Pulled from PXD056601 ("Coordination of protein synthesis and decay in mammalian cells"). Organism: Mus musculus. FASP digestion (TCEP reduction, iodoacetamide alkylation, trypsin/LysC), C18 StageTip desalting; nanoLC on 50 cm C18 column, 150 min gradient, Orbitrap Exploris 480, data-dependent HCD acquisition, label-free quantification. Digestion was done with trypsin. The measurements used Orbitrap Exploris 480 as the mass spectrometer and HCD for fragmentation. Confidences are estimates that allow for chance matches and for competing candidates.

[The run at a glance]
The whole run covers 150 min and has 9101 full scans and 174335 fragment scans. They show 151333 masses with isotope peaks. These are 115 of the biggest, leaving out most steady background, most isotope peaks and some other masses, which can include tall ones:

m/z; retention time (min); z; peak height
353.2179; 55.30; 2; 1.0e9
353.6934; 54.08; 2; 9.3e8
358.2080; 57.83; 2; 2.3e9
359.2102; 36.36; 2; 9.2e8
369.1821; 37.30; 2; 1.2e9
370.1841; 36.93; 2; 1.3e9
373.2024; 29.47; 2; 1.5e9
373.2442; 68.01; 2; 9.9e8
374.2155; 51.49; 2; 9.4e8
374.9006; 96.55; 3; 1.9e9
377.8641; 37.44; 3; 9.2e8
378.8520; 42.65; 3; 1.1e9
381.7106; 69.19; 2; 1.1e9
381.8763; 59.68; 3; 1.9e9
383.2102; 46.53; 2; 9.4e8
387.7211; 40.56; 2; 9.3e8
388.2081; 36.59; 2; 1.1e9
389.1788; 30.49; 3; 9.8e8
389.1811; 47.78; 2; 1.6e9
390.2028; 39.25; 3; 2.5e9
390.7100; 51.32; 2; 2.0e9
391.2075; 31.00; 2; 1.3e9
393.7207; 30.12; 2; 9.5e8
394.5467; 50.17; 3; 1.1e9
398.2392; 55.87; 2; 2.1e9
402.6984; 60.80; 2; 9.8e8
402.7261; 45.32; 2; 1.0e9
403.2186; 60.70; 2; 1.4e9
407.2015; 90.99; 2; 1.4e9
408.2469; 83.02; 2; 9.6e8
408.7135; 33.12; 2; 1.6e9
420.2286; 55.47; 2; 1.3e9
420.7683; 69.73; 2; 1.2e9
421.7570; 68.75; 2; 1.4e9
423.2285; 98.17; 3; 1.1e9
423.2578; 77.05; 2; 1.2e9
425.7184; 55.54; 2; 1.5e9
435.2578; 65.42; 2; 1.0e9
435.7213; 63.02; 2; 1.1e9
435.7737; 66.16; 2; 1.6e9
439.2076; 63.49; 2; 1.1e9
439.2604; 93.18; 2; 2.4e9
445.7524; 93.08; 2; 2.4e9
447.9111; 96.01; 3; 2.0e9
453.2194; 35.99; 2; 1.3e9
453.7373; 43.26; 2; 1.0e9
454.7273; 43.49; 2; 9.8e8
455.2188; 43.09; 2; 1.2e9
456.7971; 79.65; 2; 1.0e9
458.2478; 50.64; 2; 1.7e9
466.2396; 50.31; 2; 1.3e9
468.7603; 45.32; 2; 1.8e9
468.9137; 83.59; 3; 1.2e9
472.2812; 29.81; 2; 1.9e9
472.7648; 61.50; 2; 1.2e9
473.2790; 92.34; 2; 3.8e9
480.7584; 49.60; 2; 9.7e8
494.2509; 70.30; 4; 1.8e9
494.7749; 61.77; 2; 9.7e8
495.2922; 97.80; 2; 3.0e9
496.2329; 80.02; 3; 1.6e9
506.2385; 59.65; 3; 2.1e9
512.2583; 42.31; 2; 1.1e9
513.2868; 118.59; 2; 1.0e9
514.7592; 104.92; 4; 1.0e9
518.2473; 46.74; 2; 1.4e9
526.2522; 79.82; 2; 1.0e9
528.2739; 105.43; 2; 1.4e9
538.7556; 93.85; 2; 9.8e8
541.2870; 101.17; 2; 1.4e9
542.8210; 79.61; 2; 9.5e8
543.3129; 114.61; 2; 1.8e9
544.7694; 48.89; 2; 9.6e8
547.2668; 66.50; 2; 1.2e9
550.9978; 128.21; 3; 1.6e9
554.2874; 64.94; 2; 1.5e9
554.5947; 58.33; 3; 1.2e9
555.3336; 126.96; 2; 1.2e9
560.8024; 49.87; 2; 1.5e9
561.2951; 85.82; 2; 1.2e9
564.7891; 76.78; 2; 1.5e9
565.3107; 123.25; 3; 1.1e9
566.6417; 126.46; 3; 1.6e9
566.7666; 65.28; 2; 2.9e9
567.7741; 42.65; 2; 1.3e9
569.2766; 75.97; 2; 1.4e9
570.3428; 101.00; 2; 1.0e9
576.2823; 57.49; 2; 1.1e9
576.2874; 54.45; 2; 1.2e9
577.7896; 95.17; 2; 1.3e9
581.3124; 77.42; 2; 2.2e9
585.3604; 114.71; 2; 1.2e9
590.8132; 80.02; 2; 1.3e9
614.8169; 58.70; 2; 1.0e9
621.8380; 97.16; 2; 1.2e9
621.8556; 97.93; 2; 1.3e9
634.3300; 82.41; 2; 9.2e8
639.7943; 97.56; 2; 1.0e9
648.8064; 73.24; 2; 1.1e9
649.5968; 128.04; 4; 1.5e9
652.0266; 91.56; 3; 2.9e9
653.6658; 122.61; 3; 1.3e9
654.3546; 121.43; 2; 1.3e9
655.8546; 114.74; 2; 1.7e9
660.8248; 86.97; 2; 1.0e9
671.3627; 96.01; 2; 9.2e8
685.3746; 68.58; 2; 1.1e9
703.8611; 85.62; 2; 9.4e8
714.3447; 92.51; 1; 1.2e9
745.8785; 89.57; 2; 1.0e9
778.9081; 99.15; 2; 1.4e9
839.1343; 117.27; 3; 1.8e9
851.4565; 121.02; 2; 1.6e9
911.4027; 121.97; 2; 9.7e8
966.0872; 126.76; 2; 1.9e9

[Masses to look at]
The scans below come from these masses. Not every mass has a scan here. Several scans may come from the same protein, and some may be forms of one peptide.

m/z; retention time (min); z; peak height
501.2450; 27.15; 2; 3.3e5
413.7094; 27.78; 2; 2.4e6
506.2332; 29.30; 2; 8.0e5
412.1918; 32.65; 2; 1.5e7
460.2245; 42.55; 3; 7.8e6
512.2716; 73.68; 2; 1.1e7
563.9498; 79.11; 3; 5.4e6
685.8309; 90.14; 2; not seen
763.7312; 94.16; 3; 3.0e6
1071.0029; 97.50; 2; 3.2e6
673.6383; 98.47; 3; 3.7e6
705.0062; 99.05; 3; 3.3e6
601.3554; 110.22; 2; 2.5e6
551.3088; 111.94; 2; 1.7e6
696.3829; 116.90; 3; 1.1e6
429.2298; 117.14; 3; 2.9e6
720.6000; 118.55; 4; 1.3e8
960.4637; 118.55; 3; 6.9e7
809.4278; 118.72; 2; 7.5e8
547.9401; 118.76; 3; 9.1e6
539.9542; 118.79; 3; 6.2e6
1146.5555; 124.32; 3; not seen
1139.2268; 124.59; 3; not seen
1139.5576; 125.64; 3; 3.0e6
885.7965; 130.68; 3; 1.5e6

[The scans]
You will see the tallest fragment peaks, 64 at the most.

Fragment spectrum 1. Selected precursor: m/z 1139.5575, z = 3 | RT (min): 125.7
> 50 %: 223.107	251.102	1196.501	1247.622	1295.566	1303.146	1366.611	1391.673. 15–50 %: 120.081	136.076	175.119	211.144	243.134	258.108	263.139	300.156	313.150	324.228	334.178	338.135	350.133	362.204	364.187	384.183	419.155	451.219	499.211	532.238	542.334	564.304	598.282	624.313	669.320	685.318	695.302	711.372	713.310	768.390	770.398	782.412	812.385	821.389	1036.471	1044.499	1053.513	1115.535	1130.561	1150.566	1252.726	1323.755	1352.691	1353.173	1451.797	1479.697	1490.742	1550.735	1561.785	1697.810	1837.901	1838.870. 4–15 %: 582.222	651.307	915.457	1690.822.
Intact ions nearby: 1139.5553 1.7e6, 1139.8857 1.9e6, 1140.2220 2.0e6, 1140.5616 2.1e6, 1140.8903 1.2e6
Possible sequences: no reliable match

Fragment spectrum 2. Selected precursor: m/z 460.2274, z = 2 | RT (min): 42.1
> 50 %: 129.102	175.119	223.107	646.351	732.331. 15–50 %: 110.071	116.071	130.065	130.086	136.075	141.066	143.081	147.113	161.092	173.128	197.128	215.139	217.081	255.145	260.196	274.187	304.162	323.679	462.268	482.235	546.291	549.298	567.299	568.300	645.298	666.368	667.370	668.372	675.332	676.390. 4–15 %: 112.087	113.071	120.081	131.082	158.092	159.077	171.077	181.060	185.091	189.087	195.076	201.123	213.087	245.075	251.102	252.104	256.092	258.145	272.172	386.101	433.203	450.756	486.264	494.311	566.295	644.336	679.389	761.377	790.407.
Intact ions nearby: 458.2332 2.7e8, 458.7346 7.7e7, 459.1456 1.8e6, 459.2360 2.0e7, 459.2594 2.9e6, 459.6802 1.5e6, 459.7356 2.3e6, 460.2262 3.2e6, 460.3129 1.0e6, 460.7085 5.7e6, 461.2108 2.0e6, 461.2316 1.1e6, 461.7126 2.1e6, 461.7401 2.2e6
Possible sequences:
1) ASDPSSSLR - 99%
Source protein: RalBP1-associated Eps domain-containing protein 1 (Reps1, O54916)
What each peak is:
mz,ion
112.087,imm R-NH3
131.082,a2
141.066,b2-H2O
158.092,y1-NH3
159.077,b2
175.119,y1
256.092,b3-H2O
323.679,y6^2
462.268,y4
549.298,y5
646.351,y6
761.377,y7

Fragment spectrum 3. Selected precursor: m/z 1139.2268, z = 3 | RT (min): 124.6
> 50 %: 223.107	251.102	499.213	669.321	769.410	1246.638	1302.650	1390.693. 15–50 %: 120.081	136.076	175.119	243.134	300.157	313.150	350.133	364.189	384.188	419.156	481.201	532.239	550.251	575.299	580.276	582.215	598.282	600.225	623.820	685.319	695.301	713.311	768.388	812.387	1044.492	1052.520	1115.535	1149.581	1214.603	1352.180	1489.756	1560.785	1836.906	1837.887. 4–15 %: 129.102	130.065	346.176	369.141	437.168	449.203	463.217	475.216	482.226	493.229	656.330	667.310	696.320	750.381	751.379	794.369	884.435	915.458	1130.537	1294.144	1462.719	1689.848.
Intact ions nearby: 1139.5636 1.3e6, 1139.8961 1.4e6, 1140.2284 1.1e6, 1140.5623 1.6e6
Possible sequences:
1) SYIEGYVPSQADVAVFEAVSGPPPADLC[+57.0215]HALR - 99%
Source protein: Elongation factor 1-beta (Eef1b, O70251)
What each peak is:
mz,ion
120.081,imm F
136.076,imm Y
175.119,y1
223.107,a2
243.134,int. IE
251.102,b2
300.157,int. IEG
313.150,int. PSQ
346.176,b3-H2O
350.133,int. EGY
364.189,b3
384.188,int. PSQA
449.203,int. EGYV
463.217,int. YIEG
475.216,b4-H2O
493.229,b4
499.213,int. PSQAD
532.239,b5-H2O
550.251,b5
575.299,y10^2
598.282,int. PSQADV
623.820,y11^2
656.330,y5
685.319,a6
695.301,b6-H2O
713.311,b6
769.410,y6
794.369,b7-H2O
812.387,b7
884.435,y7
1052.520,y9
1149.581,y10
1246.638,y11
1294.144,y25-NH3^2
1302.650,y25^2
1352.180,y26^2
1390.693,y13
1489.756,y14
1560.785,y15
1689.848,y16
1836.906,y17
1837.887,b17-H2O

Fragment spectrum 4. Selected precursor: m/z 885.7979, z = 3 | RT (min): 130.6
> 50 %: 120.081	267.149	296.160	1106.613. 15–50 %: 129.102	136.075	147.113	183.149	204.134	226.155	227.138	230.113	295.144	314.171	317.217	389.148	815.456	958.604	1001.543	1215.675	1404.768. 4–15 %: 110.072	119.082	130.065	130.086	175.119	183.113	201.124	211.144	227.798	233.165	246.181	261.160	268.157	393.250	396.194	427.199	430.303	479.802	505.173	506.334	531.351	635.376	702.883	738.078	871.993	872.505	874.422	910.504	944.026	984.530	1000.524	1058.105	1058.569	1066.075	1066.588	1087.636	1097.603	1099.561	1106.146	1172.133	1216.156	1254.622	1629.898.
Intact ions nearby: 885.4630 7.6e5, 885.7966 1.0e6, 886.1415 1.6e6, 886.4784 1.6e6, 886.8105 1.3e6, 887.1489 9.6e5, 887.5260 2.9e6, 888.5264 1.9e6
Possible sequences:
1) FFTQC[+57.0215]DILPKPFC[+57.0215]QLEVTLLGK selected as M+1 - 99%
Source protein: Cullin-5 (Cul5, Q9D5V5)
What each peak is:
mz,ion
120.081,imm F
129.102,y1-H2O
130.086,y1-NH3
147.113,y1
204.134,y2
267.149,a2
295.144,b2
317.217,y3
389.148,int. C[+57.0215]DI
396.194,b3
430.303,y4
505.173,int. TQC[+57.0215]D
531.351,y5
702.883,y12^2
815.456,y14^2
871.993,y15^2
1066.075,y18^2
1254.622,b21^2
1404.768,y12
1629.898,y14

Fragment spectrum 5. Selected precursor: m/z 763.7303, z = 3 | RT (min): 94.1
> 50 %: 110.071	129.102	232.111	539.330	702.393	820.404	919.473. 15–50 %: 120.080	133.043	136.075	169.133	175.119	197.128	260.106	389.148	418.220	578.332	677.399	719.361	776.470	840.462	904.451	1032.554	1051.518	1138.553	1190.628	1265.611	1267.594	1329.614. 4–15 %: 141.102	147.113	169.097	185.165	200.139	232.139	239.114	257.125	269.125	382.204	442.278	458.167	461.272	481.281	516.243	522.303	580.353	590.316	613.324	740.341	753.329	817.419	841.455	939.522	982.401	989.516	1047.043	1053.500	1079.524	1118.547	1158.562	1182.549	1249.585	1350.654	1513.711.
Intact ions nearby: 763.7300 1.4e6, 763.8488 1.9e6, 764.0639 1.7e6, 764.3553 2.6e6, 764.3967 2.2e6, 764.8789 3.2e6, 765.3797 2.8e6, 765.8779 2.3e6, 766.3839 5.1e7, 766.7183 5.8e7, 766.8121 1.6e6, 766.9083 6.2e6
Possible sequences:
1) VPPNGLVVYC[+57.0215]GTIVTEEGKEK - 99%
Source protein: Eukaryotic peptide chain release factor subunit 1 (Etf1, Q8BWY3)
What each peak is:
mz,ion
129.102,y1-H2O
133.043,imm C(cam)
136.075,imm Y
147.113,y1
169.133,a2
197.128,b2
269.125,int. PNG
461.272,y4
481.281,int. PNGLV
578.332,b6
590.316,y5
677.399,b7
719.361,y6
776.470,b8
820.404,y7
904.451,y16-NH3^2
919.473,y8
939.522,b9
989.516,y18-H2O^2
1032.554,y9
1047.043,y19^2
1138.553,b11-H2O
1190.628,y11
1350.654,y12
1513.711,y13

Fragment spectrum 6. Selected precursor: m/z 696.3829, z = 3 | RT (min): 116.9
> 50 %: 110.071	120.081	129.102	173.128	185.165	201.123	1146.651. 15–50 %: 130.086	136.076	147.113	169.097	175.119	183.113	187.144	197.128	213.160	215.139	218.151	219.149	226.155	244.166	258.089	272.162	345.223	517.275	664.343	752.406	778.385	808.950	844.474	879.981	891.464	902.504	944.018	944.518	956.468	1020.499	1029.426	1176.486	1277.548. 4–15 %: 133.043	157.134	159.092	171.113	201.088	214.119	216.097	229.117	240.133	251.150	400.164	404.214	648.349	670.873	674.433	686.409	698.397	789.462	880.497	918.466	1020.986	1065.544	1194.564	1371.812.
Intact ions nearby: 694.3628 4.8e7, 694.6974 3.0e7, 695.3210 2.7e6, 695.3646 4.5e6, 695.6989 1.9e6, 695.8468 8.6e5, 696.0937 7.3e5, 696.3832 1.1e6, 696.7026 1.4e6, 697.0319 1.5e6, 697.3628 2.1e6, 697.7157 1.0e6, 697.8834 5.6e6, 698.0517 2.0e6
Possible sequences:
1) SIALDSEPKPFIDVSVITR - 90%
Source protein: Intermembrane lipid transfer protein VPS13C (Vps13c, Q8BX70)
What each peak is:
mz,ion
120.081,imm F
173.128,a2
175.119,y1
183.113,b2-H2O
201.123,b2
244.166,a3
272.162,b3
674.433,y6
686.409,y12^2
789.462,y7
944.018,y17^2
944.518,y17^2 isotope
1146.651,y10
1371.812,y12

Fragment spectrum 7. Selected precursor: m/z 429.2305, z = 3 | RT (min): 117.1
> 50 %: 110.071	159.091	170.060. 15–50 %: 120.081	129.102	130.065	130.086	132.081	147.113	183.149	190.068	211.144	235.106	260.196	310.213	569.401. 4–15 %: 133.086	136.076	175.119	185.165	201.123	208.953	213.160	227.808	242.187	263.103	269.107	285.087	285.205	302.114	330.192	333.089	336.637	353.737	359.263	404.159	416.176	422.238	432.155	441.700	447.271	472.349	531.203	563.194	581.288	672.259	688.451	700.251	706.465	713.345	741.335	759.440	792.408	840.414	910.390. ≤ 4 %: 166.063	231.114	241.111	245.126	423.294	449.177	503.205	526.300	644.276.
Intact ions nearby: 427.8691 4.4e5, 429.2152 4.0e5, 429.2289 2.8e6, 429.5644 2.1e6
Possible sequences:
1) WDFMHPIVLK - 99%
Source protein: Cullin-5 (Cul5, Q9D5V5)
What each peak is:
mz,ion
110.071,imm H
120.081,imm F
129.102,y1-H2O
130.086,y1-NH3
147.113,y1
159.091,imm W
183.149,int. PI-CO
185.165,int. IV-CO
211.144,int. PI
213.160,int. IV
235.106,int. DF-CO
241.111,int. MH-CO
242.187,y2-H2O
260.196,y2
263.103,int. DF
269.107,int. MH
285.205,y5^2
302.114,b2
310.213,int. PIV
353.737,y6^2
359.263,y3
416.176,int. FMH
423.294,int. PIVL
447.271,int. HPIV
449.177,b3
472.349,y4
531.203,int. DFMH
569.401,y5
706.465,y6

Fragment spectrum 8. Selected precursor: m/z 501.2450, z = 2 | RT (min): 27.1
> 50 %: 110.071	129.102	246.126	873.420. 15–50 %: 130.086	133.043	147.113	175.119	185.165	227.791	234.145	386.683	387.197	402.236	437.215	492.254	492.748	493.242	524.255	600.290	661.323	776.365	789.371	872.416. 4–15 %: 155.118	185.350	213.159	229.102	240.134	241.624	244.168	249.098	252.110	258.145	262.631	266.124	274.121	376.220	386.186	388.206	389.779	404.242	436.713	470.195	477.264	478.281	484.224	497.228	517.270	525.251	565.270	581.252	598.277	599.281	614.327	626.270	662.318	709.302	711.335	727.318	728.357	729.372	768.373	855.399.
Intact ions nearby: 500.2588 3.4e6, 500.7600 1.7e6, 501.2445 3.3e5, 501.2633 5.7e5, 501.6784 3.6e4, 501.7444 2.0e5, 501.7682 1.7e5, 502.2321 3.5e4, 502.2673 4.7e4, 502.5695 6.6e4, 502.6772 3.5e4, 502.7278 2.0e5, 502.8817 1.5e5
Possible sequences:
1) C[+57.0215]LNHTTQK - 99%
Source protein: Acid ceramidase (Asah1, Q9WV54)
What each peak is:
mz,ion
110.071,imm H
129.102,y1-H2O
130.086,y1-NH3
133.043,a1
147.113,y1
246.126,a2
258.145,y2-NH3
274.121,b2
376.220,y3
477.264,y4
598.277,a5
614.327,y5
626.270,b5
709.302,b6-H2O
711.335,y6-NH3
727.318,b6
728.357,y6

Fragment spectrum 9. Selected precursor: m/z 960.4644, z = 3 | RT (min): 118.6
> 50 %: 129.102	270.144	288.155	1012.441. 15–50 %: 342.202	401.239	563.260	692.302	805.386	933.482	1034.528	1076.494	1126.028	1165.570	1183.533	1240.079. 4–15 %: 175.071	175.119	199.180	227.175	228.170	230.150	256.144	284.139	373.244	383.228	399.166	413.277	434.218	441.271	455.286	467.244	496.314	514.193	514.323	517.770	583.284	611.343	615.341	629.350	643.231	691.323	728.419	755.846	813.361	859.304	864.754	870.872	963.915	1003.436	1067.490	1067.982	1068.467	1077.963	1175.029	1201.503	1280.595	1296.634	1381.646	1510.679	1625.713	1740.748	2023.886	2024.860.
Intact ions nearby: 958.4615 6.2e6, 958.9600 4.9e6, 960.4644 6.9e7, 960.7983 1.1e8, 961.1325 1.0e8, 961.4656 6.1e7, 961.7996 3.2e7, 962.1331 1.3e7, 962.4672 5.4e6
Possible sequences:
1) SSILLDVKPWDDETDMTKLEEC[+57.0215]VR - 99%
Source protein: Elongation factor 1-beta (Eef1b, O70251)
What each peak is:
mz,ion
175.071,b2
175.119,y1
199.180,int. IL-CO
227.175,int. IL
228.170,int. VK
230.150,int. TK
256.144,int. PW-CO
270.144,b3-H2O
284.139,int. PW
288.155,b3
342.202,int. LLD
373.244,a4
383.228,b4-H2O
399.166,int. PWD
401.239,b4
434.218,y3
441.271,int. LLDV
455.286,int. ILLD
467.244,y7^2
496.314,b5-H2O
514.193,int. PWDD
514.323,b5
517.770,y8^2
563.260,y4
583.284,y9^2
611.343,b6-H2O
629.350,b6
643.231,int. PWDDE
691.323,y11^2
692.302,y5
728.419,b7
755.846,y12^2
805.386,y6
813.361,y13^2
864.754,y21^3
870.872,y14^2
933.482,y7
963.915,y15^2
1003.436,y16-H2O^2
1012.441,y16^2
1034.528,y8
1067.490,y17-H2O^2
1067.982,y17-NH3^2
1076.494,y17^2
1126.028,y18^2
1165.570,y9
1175.029,y19-NH3^2
1183.533,y19^2
1240.079,y20^2
1280.595,y10
1381.646,y11
1510.679,y12
1625.713,y13
1740.748,y14
2023.886,y16

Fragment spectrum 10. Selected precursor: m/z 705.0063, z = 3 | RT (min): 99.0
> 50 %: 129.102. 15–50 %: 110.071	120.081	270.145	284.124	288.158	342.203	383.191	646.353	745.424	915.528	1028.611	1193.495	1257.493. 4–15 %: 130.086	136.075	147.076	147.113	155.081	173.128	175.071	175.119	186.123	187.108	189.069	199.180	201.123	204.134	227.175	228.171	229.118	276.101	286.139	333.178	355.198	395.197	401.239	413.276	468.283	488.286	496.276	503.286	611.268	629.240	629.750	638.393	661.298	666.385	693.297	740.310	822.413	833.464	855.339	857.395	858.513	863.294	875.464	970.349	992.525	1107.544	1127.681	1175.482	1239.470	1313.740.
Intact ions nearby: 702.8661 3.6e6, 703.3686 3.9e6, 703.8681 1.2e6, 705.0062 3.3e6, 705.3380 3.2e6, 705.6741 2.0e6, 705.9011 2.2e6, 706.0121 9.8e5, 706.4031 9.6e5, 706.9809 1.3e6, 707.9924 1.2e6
Relative to scan 9, the neutral mass is about 766.37 Da lighter. Recurring here: that scan's b2, b3 and b4. Shifted by that mass, divided by the ion's charge: scan 9's y16 to 1257.493 (y10 here), y17^2 to 693.297 (y11^2 here).
Possible sequences:
1) SSILLDVKPW[+3.9949]DDETDM[+15.9949]TK - 85%
2) something unlisted - 15%
Source protein: Elongation factor 1-beta (Eef1b, O70251)
What each peak is:
mz,ion
129.102,y1-H2O
130.086,y1-NH3
147.076,a2
147.113,y1
175.071,b2
270.145,b3-H2O
288.158,b3
342.203,int. LLD
395.197,y3
401.239,b4
468.283,b9-H2O^2
611.268,y5
661.298,y11-CH4SO^2
693.297,y11^2
740.310,y6
855.339,y7
1193.495,y10-CH4SO
1239.470,y10-H2O
1257.493,y10

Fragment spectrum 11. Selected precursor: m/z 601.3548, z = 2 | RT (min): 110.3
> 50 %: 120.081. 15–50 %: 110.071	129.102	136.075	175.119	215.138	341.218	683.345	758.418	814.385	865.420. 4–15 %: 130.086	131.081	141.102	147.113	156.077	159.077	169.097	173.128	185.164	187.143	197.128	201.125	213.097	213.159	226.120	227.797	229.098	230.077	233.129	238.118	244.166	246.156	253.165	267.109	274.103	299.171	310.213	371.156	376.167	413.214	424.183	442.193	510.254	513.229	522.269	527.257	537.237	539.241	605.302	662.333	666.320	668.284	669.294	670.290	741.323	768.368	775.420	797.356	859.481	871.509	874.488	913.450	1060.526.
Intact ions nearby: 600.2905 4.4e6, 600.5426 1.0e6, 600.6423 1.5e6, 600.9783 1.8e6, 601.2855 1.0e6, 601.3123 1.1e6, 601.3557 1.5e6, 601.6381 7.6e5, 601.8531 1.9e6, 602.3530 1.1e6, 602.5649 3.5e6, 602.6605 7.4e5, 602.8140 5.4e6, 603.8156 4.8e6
Possible sequences:
1) LTLVISELEGK - 90%
Source protein: Tripartite motif-containing protein 26 (Trim26, Q99PN3)
What each peak is:
mz,ion
129.102,y1-H2O
130.086,y1-NH3
147.113,y1
187.143,a2
197.128,b2-H2O
215.138,b2
310.213,b3-H2O
662.333,y6
775.420,y7
874.488,y8

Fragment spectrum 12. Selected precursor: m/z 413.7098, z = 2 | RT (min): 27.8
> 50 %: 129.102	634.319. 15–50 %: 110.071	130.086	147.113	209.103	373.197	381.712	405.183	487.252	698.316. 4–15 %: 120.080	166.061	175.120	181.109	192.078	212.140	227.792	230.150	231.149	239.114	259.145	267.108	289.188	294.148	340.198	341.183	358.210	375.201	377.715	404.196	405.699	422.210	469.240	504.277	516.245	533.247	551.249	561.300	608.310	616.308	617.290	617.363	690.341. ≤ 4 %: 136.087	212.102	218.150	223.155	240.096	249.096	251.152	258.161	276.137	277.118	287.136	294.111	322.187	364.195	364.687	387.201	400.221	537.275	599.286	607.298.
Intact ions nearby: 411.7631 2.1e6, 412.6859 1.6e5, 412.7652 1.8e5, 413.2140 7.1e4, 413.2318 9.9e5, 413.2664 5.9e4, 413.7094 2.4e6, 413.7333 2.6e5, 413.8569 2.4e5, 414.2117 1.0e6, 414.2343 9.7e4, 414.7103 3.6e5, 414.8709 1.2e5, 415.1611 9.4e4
Possible sequences:
1) KM[+15.9949]FDAAK - 90%
Source protein: Troponin I, slow skeletal muscle (Tnni1, Q9WUZ5)
What each peak is:
mz,ion
120.080,imm F
129.102,y1-H2O
130.086,y1-NH3
147.113,y1
212.140,b2-CH4SO
218.150,y2
276.137,b2
289.188,y3
381.712,precursor-CH4SO^2
616.308,b6-CH4SO
634.319,y6-CH4SO
698.316,y6
Likely interfering peptide: AHISQAAK [z=2] - b2 209.103, b3 322.187, y5 504.277, b5 537.275, b6 608.310, y6 617.363

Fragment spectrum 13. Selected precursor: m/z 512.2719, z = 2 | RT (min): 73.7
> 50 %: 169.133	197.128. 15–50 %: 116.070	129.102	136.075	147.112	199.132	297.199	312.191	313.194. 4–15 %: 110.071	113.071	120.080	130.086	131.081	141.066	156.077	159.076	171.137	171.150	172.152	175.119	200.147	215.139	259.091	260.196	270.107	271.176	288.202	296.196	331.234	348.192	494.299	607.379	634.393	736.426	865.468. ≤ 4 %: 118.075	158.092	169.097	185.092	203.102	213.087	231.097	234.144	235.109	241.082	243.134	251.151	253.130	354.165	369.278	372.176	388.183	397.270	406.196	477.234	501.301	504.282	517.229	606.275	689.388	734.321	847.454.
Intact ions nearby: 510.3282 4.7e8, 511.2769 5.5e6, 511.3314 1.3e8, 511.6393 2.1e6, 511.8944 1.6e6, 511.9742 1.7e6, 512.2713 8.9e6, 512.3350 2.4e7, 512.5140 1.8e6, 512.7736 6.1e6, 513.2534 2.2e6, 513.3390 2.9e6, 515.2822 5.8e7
Possible sequences:
1) GTEELYAIK - 99%
Source protein: Protein kinase C alpha type (Prkca, P20444)
What each peak is:
mz,ion
129.102,y1-H2O
130.086,y1-NH3
131.081,a2
136.075,imm Y
141.066,b2-H2O
147.112,y1
159.076,b2
260.196,y2
270.107,b3-H2O
331.234,y3
348.192,int. LYA
354.165,int. EEL-H2O
372.176,int. EEL
388.183,int. ELY-H2O
406.196,int. ELY
477.234,int. ELYA
494.299,y4
607.379,y5
736.426,y6
847.454,y7-H2O
865.468,y7

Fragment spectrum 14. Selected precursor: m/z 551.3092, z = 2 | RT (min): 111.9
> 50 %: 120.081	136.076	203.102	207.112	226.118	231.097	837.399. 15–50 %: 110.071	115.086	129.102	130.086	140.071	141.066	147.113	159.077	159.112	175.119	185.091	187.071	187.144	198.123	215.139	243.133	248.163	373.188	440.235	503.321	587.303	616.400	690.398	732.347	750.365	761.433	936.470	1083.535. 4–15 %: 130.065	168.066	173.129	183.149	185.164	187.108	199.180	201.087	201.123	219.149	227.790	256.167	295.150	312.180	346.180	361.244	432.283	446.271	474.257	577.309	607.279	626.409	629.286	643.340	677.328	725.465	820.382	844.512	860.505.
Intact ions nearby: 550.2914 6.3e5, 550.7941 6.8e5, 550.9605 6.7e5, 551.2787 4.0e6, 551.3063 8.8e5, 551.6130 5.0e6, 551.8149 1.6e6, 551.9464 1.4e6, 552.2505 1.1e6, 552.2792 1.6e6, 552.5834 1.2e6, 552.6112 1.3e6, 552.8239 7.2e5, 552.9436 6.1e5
Possible sequences:
1) GEADILAALTK - 90%
Source protein: Tripartite motif-containing protein 26 (Trim26, Q99PN3)
What each peak is:
mz,ion
129.102,y1-H2O
130.086,y1-NH3
147.113,y1
159.077,a2
187.071,b2
248.163,y2
361.244,y3
432.283,y4
503.321,y5
616.400,y6
844.512,y8
Likely interfering peptide: TELPQFVSYFQHR [z=3] - y1 175.119, b2 231.097, y2 312.180, y3 440.235, y4 587.303, y5 750.365, y6 837.399, y7 936.470, y8 1083.535

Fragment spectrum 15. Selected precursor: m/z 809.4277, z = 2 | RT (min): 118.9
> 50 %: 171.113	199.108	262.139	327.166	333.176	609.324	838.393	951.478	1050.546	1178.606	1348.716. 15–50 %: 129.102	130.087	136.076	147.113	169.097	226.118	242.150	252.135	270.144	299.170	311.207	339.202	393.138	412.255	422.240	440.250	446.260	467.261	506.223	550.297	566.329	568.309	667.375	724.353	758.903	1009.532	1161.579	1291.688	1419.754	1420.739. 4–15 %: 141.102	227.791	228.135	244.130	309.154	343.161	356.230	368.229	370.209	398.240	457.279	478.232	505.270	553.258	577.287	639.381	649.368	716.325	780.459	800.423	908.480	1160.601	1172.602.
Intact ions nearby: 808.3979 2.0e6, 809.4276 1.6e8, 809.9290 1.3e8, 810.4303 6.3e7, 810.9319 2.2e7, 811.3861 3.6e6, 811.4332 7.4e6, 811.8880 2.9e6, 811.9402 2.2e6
Possible sequences:
1) TPAGLQVLNDYLADK - 99%
Source protein: Elongation factor 1-beta (Eef1b, O70251)
What each peak is:
mz,ion
129.102,y1-H2O
130.087,y1-NH3
136.076,imm Y
141.102,int. PA-CO
147.113,y1
169.097,int. PA
171.113,a2
199.108,b2
226.118,int. PAG
228.135,int. QV
242.150,a3
244.130,y2-H2O
252.135,b3-H2O
262.139,y2
270.144,b3
299.170,a4
309.154,b4-H2O
327.166,b4
333.176,y3
339.202,int. PAGL
343.161,int. LND
370.209,int. AGLQ
393.138,int. NDY
398.240,int. GLQV
412.255,a5
422.240,b5-H2O
440.250,b5
446.260,y4
467.261,int. PAGLQ
506.223,int. LNDY
550.297,b6-H2O
566.329,int. PAGLQV
568.309,b6
609.324,y5
639.381,a7
649.368,b7-H2O
667.375,b7
724.353,y6
758.903,y14^2
780.459,b8
800.423,precursor-H2O^2
838.393,y7
951.478,y8
1009.532,b10
1050.546,y9
1160.601,y10-H2O
1161.579,y10-NH3
1172.602,b11
1178.606,y10
1291.688,y11
1348.716,y12
1419.754,y13

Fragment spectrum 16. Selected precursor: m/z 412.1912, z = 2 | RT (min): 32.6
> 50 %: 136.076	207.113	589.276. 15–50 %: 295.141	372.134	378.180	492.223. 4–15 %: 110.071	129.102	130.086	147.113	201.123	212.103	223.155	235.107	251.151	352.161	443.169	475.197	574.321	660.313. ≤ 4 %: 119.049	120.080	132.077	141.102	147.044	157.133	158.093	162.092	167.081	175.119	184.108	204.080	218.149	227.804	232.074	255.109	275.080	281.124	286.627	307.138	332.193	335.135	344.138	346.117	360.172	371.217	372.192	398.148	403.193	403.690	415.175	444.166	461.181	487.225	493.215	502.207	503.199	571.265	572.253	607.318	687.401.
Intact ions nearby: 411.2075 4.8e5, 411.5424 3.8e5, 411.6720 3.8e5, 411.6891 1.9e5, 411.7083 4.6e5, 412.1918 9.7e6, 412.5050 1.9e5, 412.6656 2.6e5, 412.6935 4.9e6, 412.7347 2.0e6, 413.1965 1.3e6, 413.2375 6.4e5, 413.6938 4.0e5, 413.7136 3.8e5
Possible sequences:
1) YAPNC[+57.0215]AK - 99%
Source protein: PDZ and LIM domain protein 7 (Pdlim7, Q3TJD7)
What each peak is:
mz,ion
129.102,y1-H2O
130.086,y1-NH3
136.076,imm Y
147.113,y1
184.108,int. PN-CO
201.123,y2-NH3
204.080,int. C[+57.0215]A-CO
207.113,a2
212.103,int. PN
218.149,y2
232.074,int. C[+57.0215]A
235.107,b2
275.080,int. NC[+57.0215]
286.627,y5-NH3^2
295.141,y5^2
346.117,int. NC[+57.0215]A
360.172,y3-H2O
372.134,int. PNC[+57.0215]
378.180,y3
443.169,int. APNC[+57.0215]
475.197,y4-NH3
492.223,y4
572.253,y5-NH3
589.276,y5
660.313,y6

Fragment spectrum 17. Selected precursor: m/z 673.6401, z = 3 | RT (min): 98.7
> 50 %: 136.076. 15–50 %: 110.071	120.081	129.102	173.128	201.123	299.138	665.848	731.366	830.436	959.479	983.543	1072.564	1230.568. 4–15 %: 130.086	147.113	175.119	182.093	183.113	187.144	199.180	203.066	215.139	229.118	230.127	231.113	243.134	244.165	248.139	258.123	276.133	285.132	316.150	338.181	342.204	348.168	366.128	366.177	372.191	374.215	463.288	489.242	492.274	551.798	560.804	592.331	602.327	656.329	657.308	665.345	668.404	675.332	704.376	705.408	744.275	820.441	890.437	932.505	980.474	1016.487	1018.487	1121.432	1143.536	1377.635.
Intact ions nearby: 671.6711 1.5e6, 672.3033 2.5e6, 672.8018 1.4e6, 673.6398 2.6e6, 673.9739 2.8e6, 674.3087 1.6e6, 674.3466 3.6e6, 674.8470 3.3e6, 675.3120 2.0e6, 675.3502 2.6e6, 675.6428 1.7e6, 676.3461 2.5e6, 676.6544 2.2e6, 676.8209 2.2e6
Possible sequences:
1) YYSDLFSYC[+57.0215]DIESTKK - 99%
Source protein: RalBP1-associated Eps domain-containing protein 1 (Reps1, O54916)
What each peak is:
mz,ion
120.081,imm F
129.102,y1-H2O
130.086,y1-NH3
136.076,imm Y
147.113,y1
299.138,a2
316.150,int. SDL
366.128,int. YSD
463.288,y4
592.331,y5
705.408,y6
820.441,y7
980.474,y8
1143.536,y9
1230.568,y10
1377.635,y11
Likely interfering peptide: QFLEVELDQAR [z=2] - y1 175.119, b2 276.133, y3 374.215, y4 489.242, y5 602.327, y6 731.366, y7 830.436, y8 959.479, y9 1072.564

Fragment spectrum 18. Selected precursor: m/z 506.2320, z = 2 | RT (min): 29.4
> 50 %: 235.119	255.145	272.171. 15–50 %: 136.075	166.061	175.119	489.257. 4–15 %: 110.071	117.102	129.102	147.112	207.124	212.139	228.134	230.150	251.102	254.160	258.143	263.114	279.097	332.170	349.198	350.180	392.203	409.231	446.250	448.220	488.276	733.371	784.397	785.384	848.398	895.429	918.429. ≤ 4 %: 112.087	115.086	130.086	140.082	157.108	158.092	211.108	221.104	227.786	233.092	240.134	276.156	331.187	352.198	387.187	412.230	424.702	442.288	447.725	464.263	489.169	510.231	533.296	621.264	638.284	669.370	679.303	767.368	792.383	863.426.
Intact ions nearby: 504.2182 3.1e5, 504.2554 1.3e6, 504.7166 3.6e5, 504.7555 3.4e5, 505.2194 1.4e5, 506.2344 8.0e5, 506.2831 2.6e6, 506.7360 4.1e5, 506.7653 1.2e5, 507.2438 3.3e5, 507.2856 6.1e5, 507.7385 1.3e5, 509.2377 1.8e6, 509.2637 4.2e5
Possible sequences:
1) YDAEKEEK - 90%
Source protein: Intermembrane lipid transfer protein VPS13C (Vps13c, Q8BX70)
What each peak is:
mz,ion
129.102,y1-H2O
130.086,y1-NH3
136.075,imm Y
147.112,y1
251.102,a2
258.143,y2-H2O
276.156,y2
279.097,b2
387.187,y3-H2O
424.702,y7^2
533.296,y4
733.371,y6
848.398,y7

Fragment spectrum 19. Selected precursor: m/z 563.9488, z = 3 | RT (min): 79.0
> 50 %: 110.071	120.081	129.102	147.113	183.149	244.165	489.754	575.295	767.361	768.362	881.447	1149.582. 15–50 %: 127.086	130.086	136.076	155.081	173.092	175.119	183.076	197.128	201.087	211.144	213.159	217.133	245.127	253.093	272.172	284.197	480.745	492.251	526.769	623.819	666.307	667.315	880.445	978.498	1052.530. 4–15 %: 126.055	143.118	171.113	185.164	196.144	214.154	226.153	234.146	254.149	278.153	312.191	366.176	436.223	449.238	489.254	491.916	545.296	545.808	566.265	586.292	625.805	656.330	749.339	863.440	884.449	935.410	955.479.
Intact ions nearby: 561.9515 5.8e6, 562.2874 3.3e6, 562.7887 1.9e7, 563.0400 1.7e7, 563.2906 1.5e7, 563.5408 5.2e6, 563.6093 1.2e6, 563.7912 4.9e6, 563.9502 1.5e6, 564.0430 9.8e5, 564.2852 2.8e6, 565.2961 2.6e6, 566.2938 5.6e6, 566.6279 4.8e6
Against scan 3, the neutral mass is about 1725.83 Da lighter. Shared peaks include that scan's y1, y5, y7, y9, y10, y10^2 and y11^2.
Possible sequences:
1) EAVSGPPPADLC[+57.0215]HALR - 99%
Source protein: Elongation factor 1-beta (Eef1b, O70251)
What each peak is:
mz,ion
110.071,imm H
173.092,a2
175.119,y1
183.076,b2-H2O
201.087,b2
526.769,y9^2
575.295,y10^2
623.819,y11^2
656.330,y5
666.307,b13^2
884.449,y7
955.479,y8
1052.530,y9
1149.582,y10

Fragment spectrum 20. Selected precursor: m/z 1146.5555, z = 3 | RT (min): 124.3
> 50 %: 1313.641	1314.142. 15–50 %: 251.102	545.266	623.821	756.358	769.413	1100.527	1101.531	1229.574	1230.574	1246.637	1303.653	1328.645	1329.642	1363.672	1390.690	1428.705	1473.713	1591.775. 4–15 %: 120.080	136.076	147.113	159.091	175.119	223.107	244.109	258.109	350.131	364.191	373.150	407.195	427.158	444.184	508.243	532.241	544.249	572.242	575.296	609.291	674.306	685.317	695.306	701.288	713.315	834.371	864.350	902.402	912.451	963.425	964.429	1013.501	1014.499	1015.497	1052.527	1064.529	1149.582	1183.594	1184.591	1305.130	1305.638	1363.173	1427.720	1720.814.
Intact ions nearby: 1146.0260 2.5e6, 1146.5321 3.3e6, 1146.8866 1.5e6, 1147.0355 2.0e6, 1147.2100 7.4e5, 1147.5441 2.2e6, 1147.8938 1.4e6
Possible sequences:
1) SYIEGYVPSQADVAVFEAVSGPPPADLC[+57.0215]HALR + a sodium ion in place of a proton (+21.982 Da) (site open) - 40%
2) something unlisted - 60%
Source protein: Elongation factor 1-beta (Eef1b, O70251), if the peptide is right
What each peak is:
mz,ion
120.080,imm F
136.076,imm Y
175.119,y1
223.107,a2
251.102,b2
532.241,b5-H2O
575.296,y10^2
623.821,y11^2
685.317,a6
695.306,b6-H2O
713.315,b6
769.413,y6
1052.527,y9
1064.529,y20^2
1149.582,y10
1246.637,y11
1303.653,y12
1305.130,y25-NH3^2
1305.638,y25-NH3^2 isotope
1313.641,y25^2
1314.142,y25^2 isotope
1363.173,y26^2
1363.672,y26^2 isotope
1390.690,y13

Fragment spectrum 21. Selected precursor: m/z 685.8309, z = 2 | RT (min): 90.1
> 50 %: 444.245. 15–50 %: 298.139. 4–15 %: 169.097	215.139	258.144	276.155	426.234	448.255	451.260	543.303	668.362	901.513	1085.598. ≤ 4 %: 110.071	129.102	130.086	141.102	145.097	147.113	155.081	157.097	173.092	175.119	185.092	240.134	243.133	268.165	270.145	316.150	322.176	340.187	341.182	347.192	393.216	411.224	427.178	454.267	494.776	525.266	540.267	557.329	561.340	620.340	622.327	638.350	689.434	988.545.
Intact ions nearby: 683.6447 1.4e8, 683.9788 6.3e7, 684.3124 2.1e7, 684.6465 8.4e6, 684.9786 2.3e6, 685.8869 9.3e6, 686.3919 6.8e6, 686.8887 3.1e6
Possible sequences:
1) EQMEWLIEHR - 55%
2) something unlisted - 45%
Source protein: Cullin-5 (Cul5, Q9D5V5), if the peptide is right
What each peak is:
mz,ion
110.071,imm H
175.119,y1
Likely interfering peptide: ATLPSPDKLPGFK [z=2] - y1 147.113, b2 173.092, y4 448.255, y5 561.340, y6 689.434, y8 901.513, y9 988.545, y10 1085.598

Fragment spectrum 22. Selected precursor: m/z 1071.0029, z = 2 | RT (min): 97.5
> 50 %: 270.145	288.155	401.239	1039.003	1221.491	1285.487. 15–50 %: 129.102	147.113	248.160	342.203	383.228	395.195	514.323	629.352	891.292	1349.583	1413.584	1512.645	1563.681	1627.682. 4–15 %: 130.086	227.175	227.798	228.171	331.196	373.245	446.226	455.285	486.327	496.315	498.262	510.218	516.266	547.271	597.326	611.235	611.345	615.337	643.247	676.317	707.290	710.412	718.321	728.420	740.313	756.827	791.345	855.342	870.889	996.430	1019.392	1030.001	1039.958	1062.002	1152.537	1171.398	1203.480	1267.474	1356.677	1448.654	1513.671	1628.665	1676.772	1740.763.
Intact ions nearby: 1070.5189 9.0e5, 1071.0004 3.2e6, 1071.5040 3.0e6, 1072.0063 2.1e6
Compared with scan 10, this peptide measures about 27.99 Da heavier. The peaks in common include scan 10's b3, b4, y1, y3, y6 and y7. Shifted by that mass, divided by the ion's charge: scan 10's y10 to 1285.487, y11^2 to 707.290.
Possible sequences:
1) SSILLDVKPW[+31.9898]DDETDM[+15.9949]TK - 85%
2) something unlisted - 15%
Source protein: Elongation factor 1-beta (Eef1b, O70251)
What each peak is:
mz,ion
129.102,y1-H2O
130.086,y1-NH3
147.113,y1
227.175,int. IL
228.171,int. VK
248.160,y2
270.145,b3-H2O
288.155,b3
331.196,y3-CH4SO
342.203,int. LLD
373.245,a4
383.228,b4-H2O
395.195,y3
401.239,b4
446.226,y4-CH4SO
455.285,int. ILLD
486.327,a5
496.315,b5-H2O
510.218,y4
514.323,b5
547.271,y5-CH4SO
611.345,b6-H2O
629.352,b6
643.247,y10^2
676.317,y6-CH4SO
707.290,y11^2
710.412,b7-H2O
728.420,b7
740.313,y6
756.827,y12^2
791.345,y7-CH4SO
855.342,y7
870.889,y14^2
1039.003,precursor-CH4SO^2
1062.002,precursor-H2O^2
1171.398,y9-NH3
1221.491,y10-CH4SO
1267.474,y10-H2O
1285.487,y10
1349.583,y11-CH4SO
1413.584,y11
1448.654,y12-CH4SO
1512.645,y12
1563.681,y13-CH4SO
1627.682,y13
1676.772,y14-CH4SO
1740.763,y14

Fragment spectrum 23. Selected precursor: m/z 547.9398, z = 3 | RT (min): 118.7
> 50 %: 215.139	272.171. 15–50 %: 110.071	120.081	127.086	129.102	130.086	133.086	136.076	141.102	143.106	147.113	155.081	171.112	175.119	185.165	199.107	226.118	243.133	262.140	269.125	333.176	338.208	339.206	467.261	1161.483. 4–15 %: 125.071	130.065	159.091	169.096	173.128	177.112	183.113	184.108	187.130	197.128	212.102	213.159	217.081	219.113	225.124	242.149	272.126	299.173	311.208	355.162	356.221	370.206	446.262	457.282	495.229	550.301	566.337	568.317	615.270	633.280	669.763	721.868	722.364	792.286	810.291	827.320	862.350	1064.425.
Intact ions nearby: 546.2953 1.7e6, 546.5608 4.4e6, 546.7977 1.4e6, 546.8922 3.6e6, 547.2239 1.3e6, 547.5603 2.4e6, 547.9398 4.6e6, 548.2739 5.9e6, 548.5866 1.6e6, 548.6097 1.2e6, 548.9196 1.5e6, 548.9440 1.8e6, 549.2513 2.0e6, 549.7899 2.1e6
Relative to scan 15, the neutral mass is about 23.96 Da heavier. Recurring here: that scan's b2, y1, y2, y3 and y4. Moved by the same mass: scan 15's y7 to 862.350.
Possible sequences:
1) TPAGLQVLNDYLADK with an aluminium ion in place of three protons (+23.958 Da) (unlocalised) - 90%
Source protein: Elongation factor 1-beta (Eef1b, O70251)
What each peak is:
mz,ion
129.102,y1-H2O
130.086,y1-NH3
136.076,imm Y
147.113,y1
171.112,a2
199.107,b2
226.118,int. PAG
242.149,a3
262.140,y2
299.173,int. GLQ
333.176,y3
370.206,int. AGLQ
446.262,y4
467.261,int. PAGLQ
550.301,b6-H2O
862.350,y7

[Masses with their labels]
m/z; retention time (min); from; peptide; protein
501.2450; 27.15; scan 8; C[+57.0215]LNHTTQK; Asah1
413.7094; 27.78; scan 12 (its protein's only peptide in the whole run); KM[+15.9949]FDAAK; Tnni1 (rests on one peptide)
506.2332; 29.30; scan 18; YDAEKEEK; Vps13c
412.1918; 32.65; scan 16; YAPNC[+57.0215]AK; Pdlim7
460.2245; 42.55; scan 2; ASDPSSSLR; Reps1
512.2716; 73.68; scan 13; GTEELYAIK; Prkca
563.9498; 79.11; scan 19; EAVSGPPPADLC[+57.0215]HALR; Eef1b
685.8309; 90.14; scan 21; EQMEWLIEHR (uncertain); Cul5, if the peptide is right
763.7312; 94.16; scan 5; VPPNGLVVYC[+57.0215]GTIVTEEGKEK; Etf1
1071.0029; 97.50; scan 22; SSILLDVKPW[+31.9898]DDETDM[+15.9949]TK; Eef1b
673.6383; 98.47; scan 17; YYSDLFSYC[+57.0215]DIESTKK; Reps1
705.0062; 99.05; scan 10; SSILLDVKPW[+3.9949]DDETDM[+15.9949]TK; Eef1b
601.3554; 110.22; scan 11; LTLVISELEGK; Trim26
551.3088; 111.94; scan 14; GEADILAALTK; Trim26
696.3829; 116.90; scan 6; SIALDSEPKPFIDVSVITR; Vps13c
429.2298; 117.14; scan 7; WDFMHPIVLK; Cul5
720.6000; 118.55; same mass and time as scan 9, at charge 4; SSILLDVKPWDDETDMTKLEEC[+57.0215]VR; Eef1b
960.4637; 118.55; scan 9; SSILLDVKPWDDETDMTKLEEC[+57.0215]VR; Eef1b
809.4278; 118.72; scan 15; TPAGLQVLNDYLADK; Eef1b
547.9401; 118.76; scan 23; TPAGLQVLNDYLADK with an aluminium ion in place of three protons (+23.958 Da); the site is not settled; Eef1b
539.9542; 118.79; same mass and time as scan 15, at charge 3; TPAGLQVLNDYLADK; Eef1b
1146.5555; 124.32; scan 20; SYIEGYVPSQADVAVFEAVSGPPPADLC[+57.0215]HALR and a sodium ion in place of a proton (+21.982 Da), position not fixed by the fragments (only a guess); Eef1b, if the peptide is right
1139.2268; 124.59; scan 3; SYIEGYVPSQADVAVFEAVSGPPPADLC[+57.0215]HALR; Eef1b
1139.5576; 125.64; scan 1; unlabelled; -
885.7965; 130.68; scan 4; FFTQC[+57.0215]DILPKPFC[+57.0215]QLEVTLLGK selected as M+1; Cul5

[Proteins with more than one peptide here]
- Scans 2 and 17: 2 peptides of RalBP1-associated Eps domain-containing protein 1 (Reps1, O54916). These scans cover residues 13-28 and 660-668 of its 795 residues.
- Scans 3, 9, 10, 15, 19, 22 and 23: 5 peptides of Elongation factor 1-beta (Eef1b, O70251). These scans cover residues 8-54 and 140-163 of its 225 residues. Scan 20 may belong here too.
- Scans 4 and 7: 2 peptides of Cullin-5 (Cul5, Q9D5V5). These scans cover residues 19-28 and 100-121 of its 780 residues. Scan 21 may belong here too.
- Scans 6 and 18: 2 peptides of Intermembrane lipid transfer protein VPS13C (Vps13c, Q8BX70). These scans cover residues 98-105 and 3225-3243 of its 3748 residues.
- Scans 11 and 14: 2 peptides of Tripartite motif-containing protein 26 (Trim26, Q99PN3). These scans cover residues 170-180 and 235-245 of its 545 residues.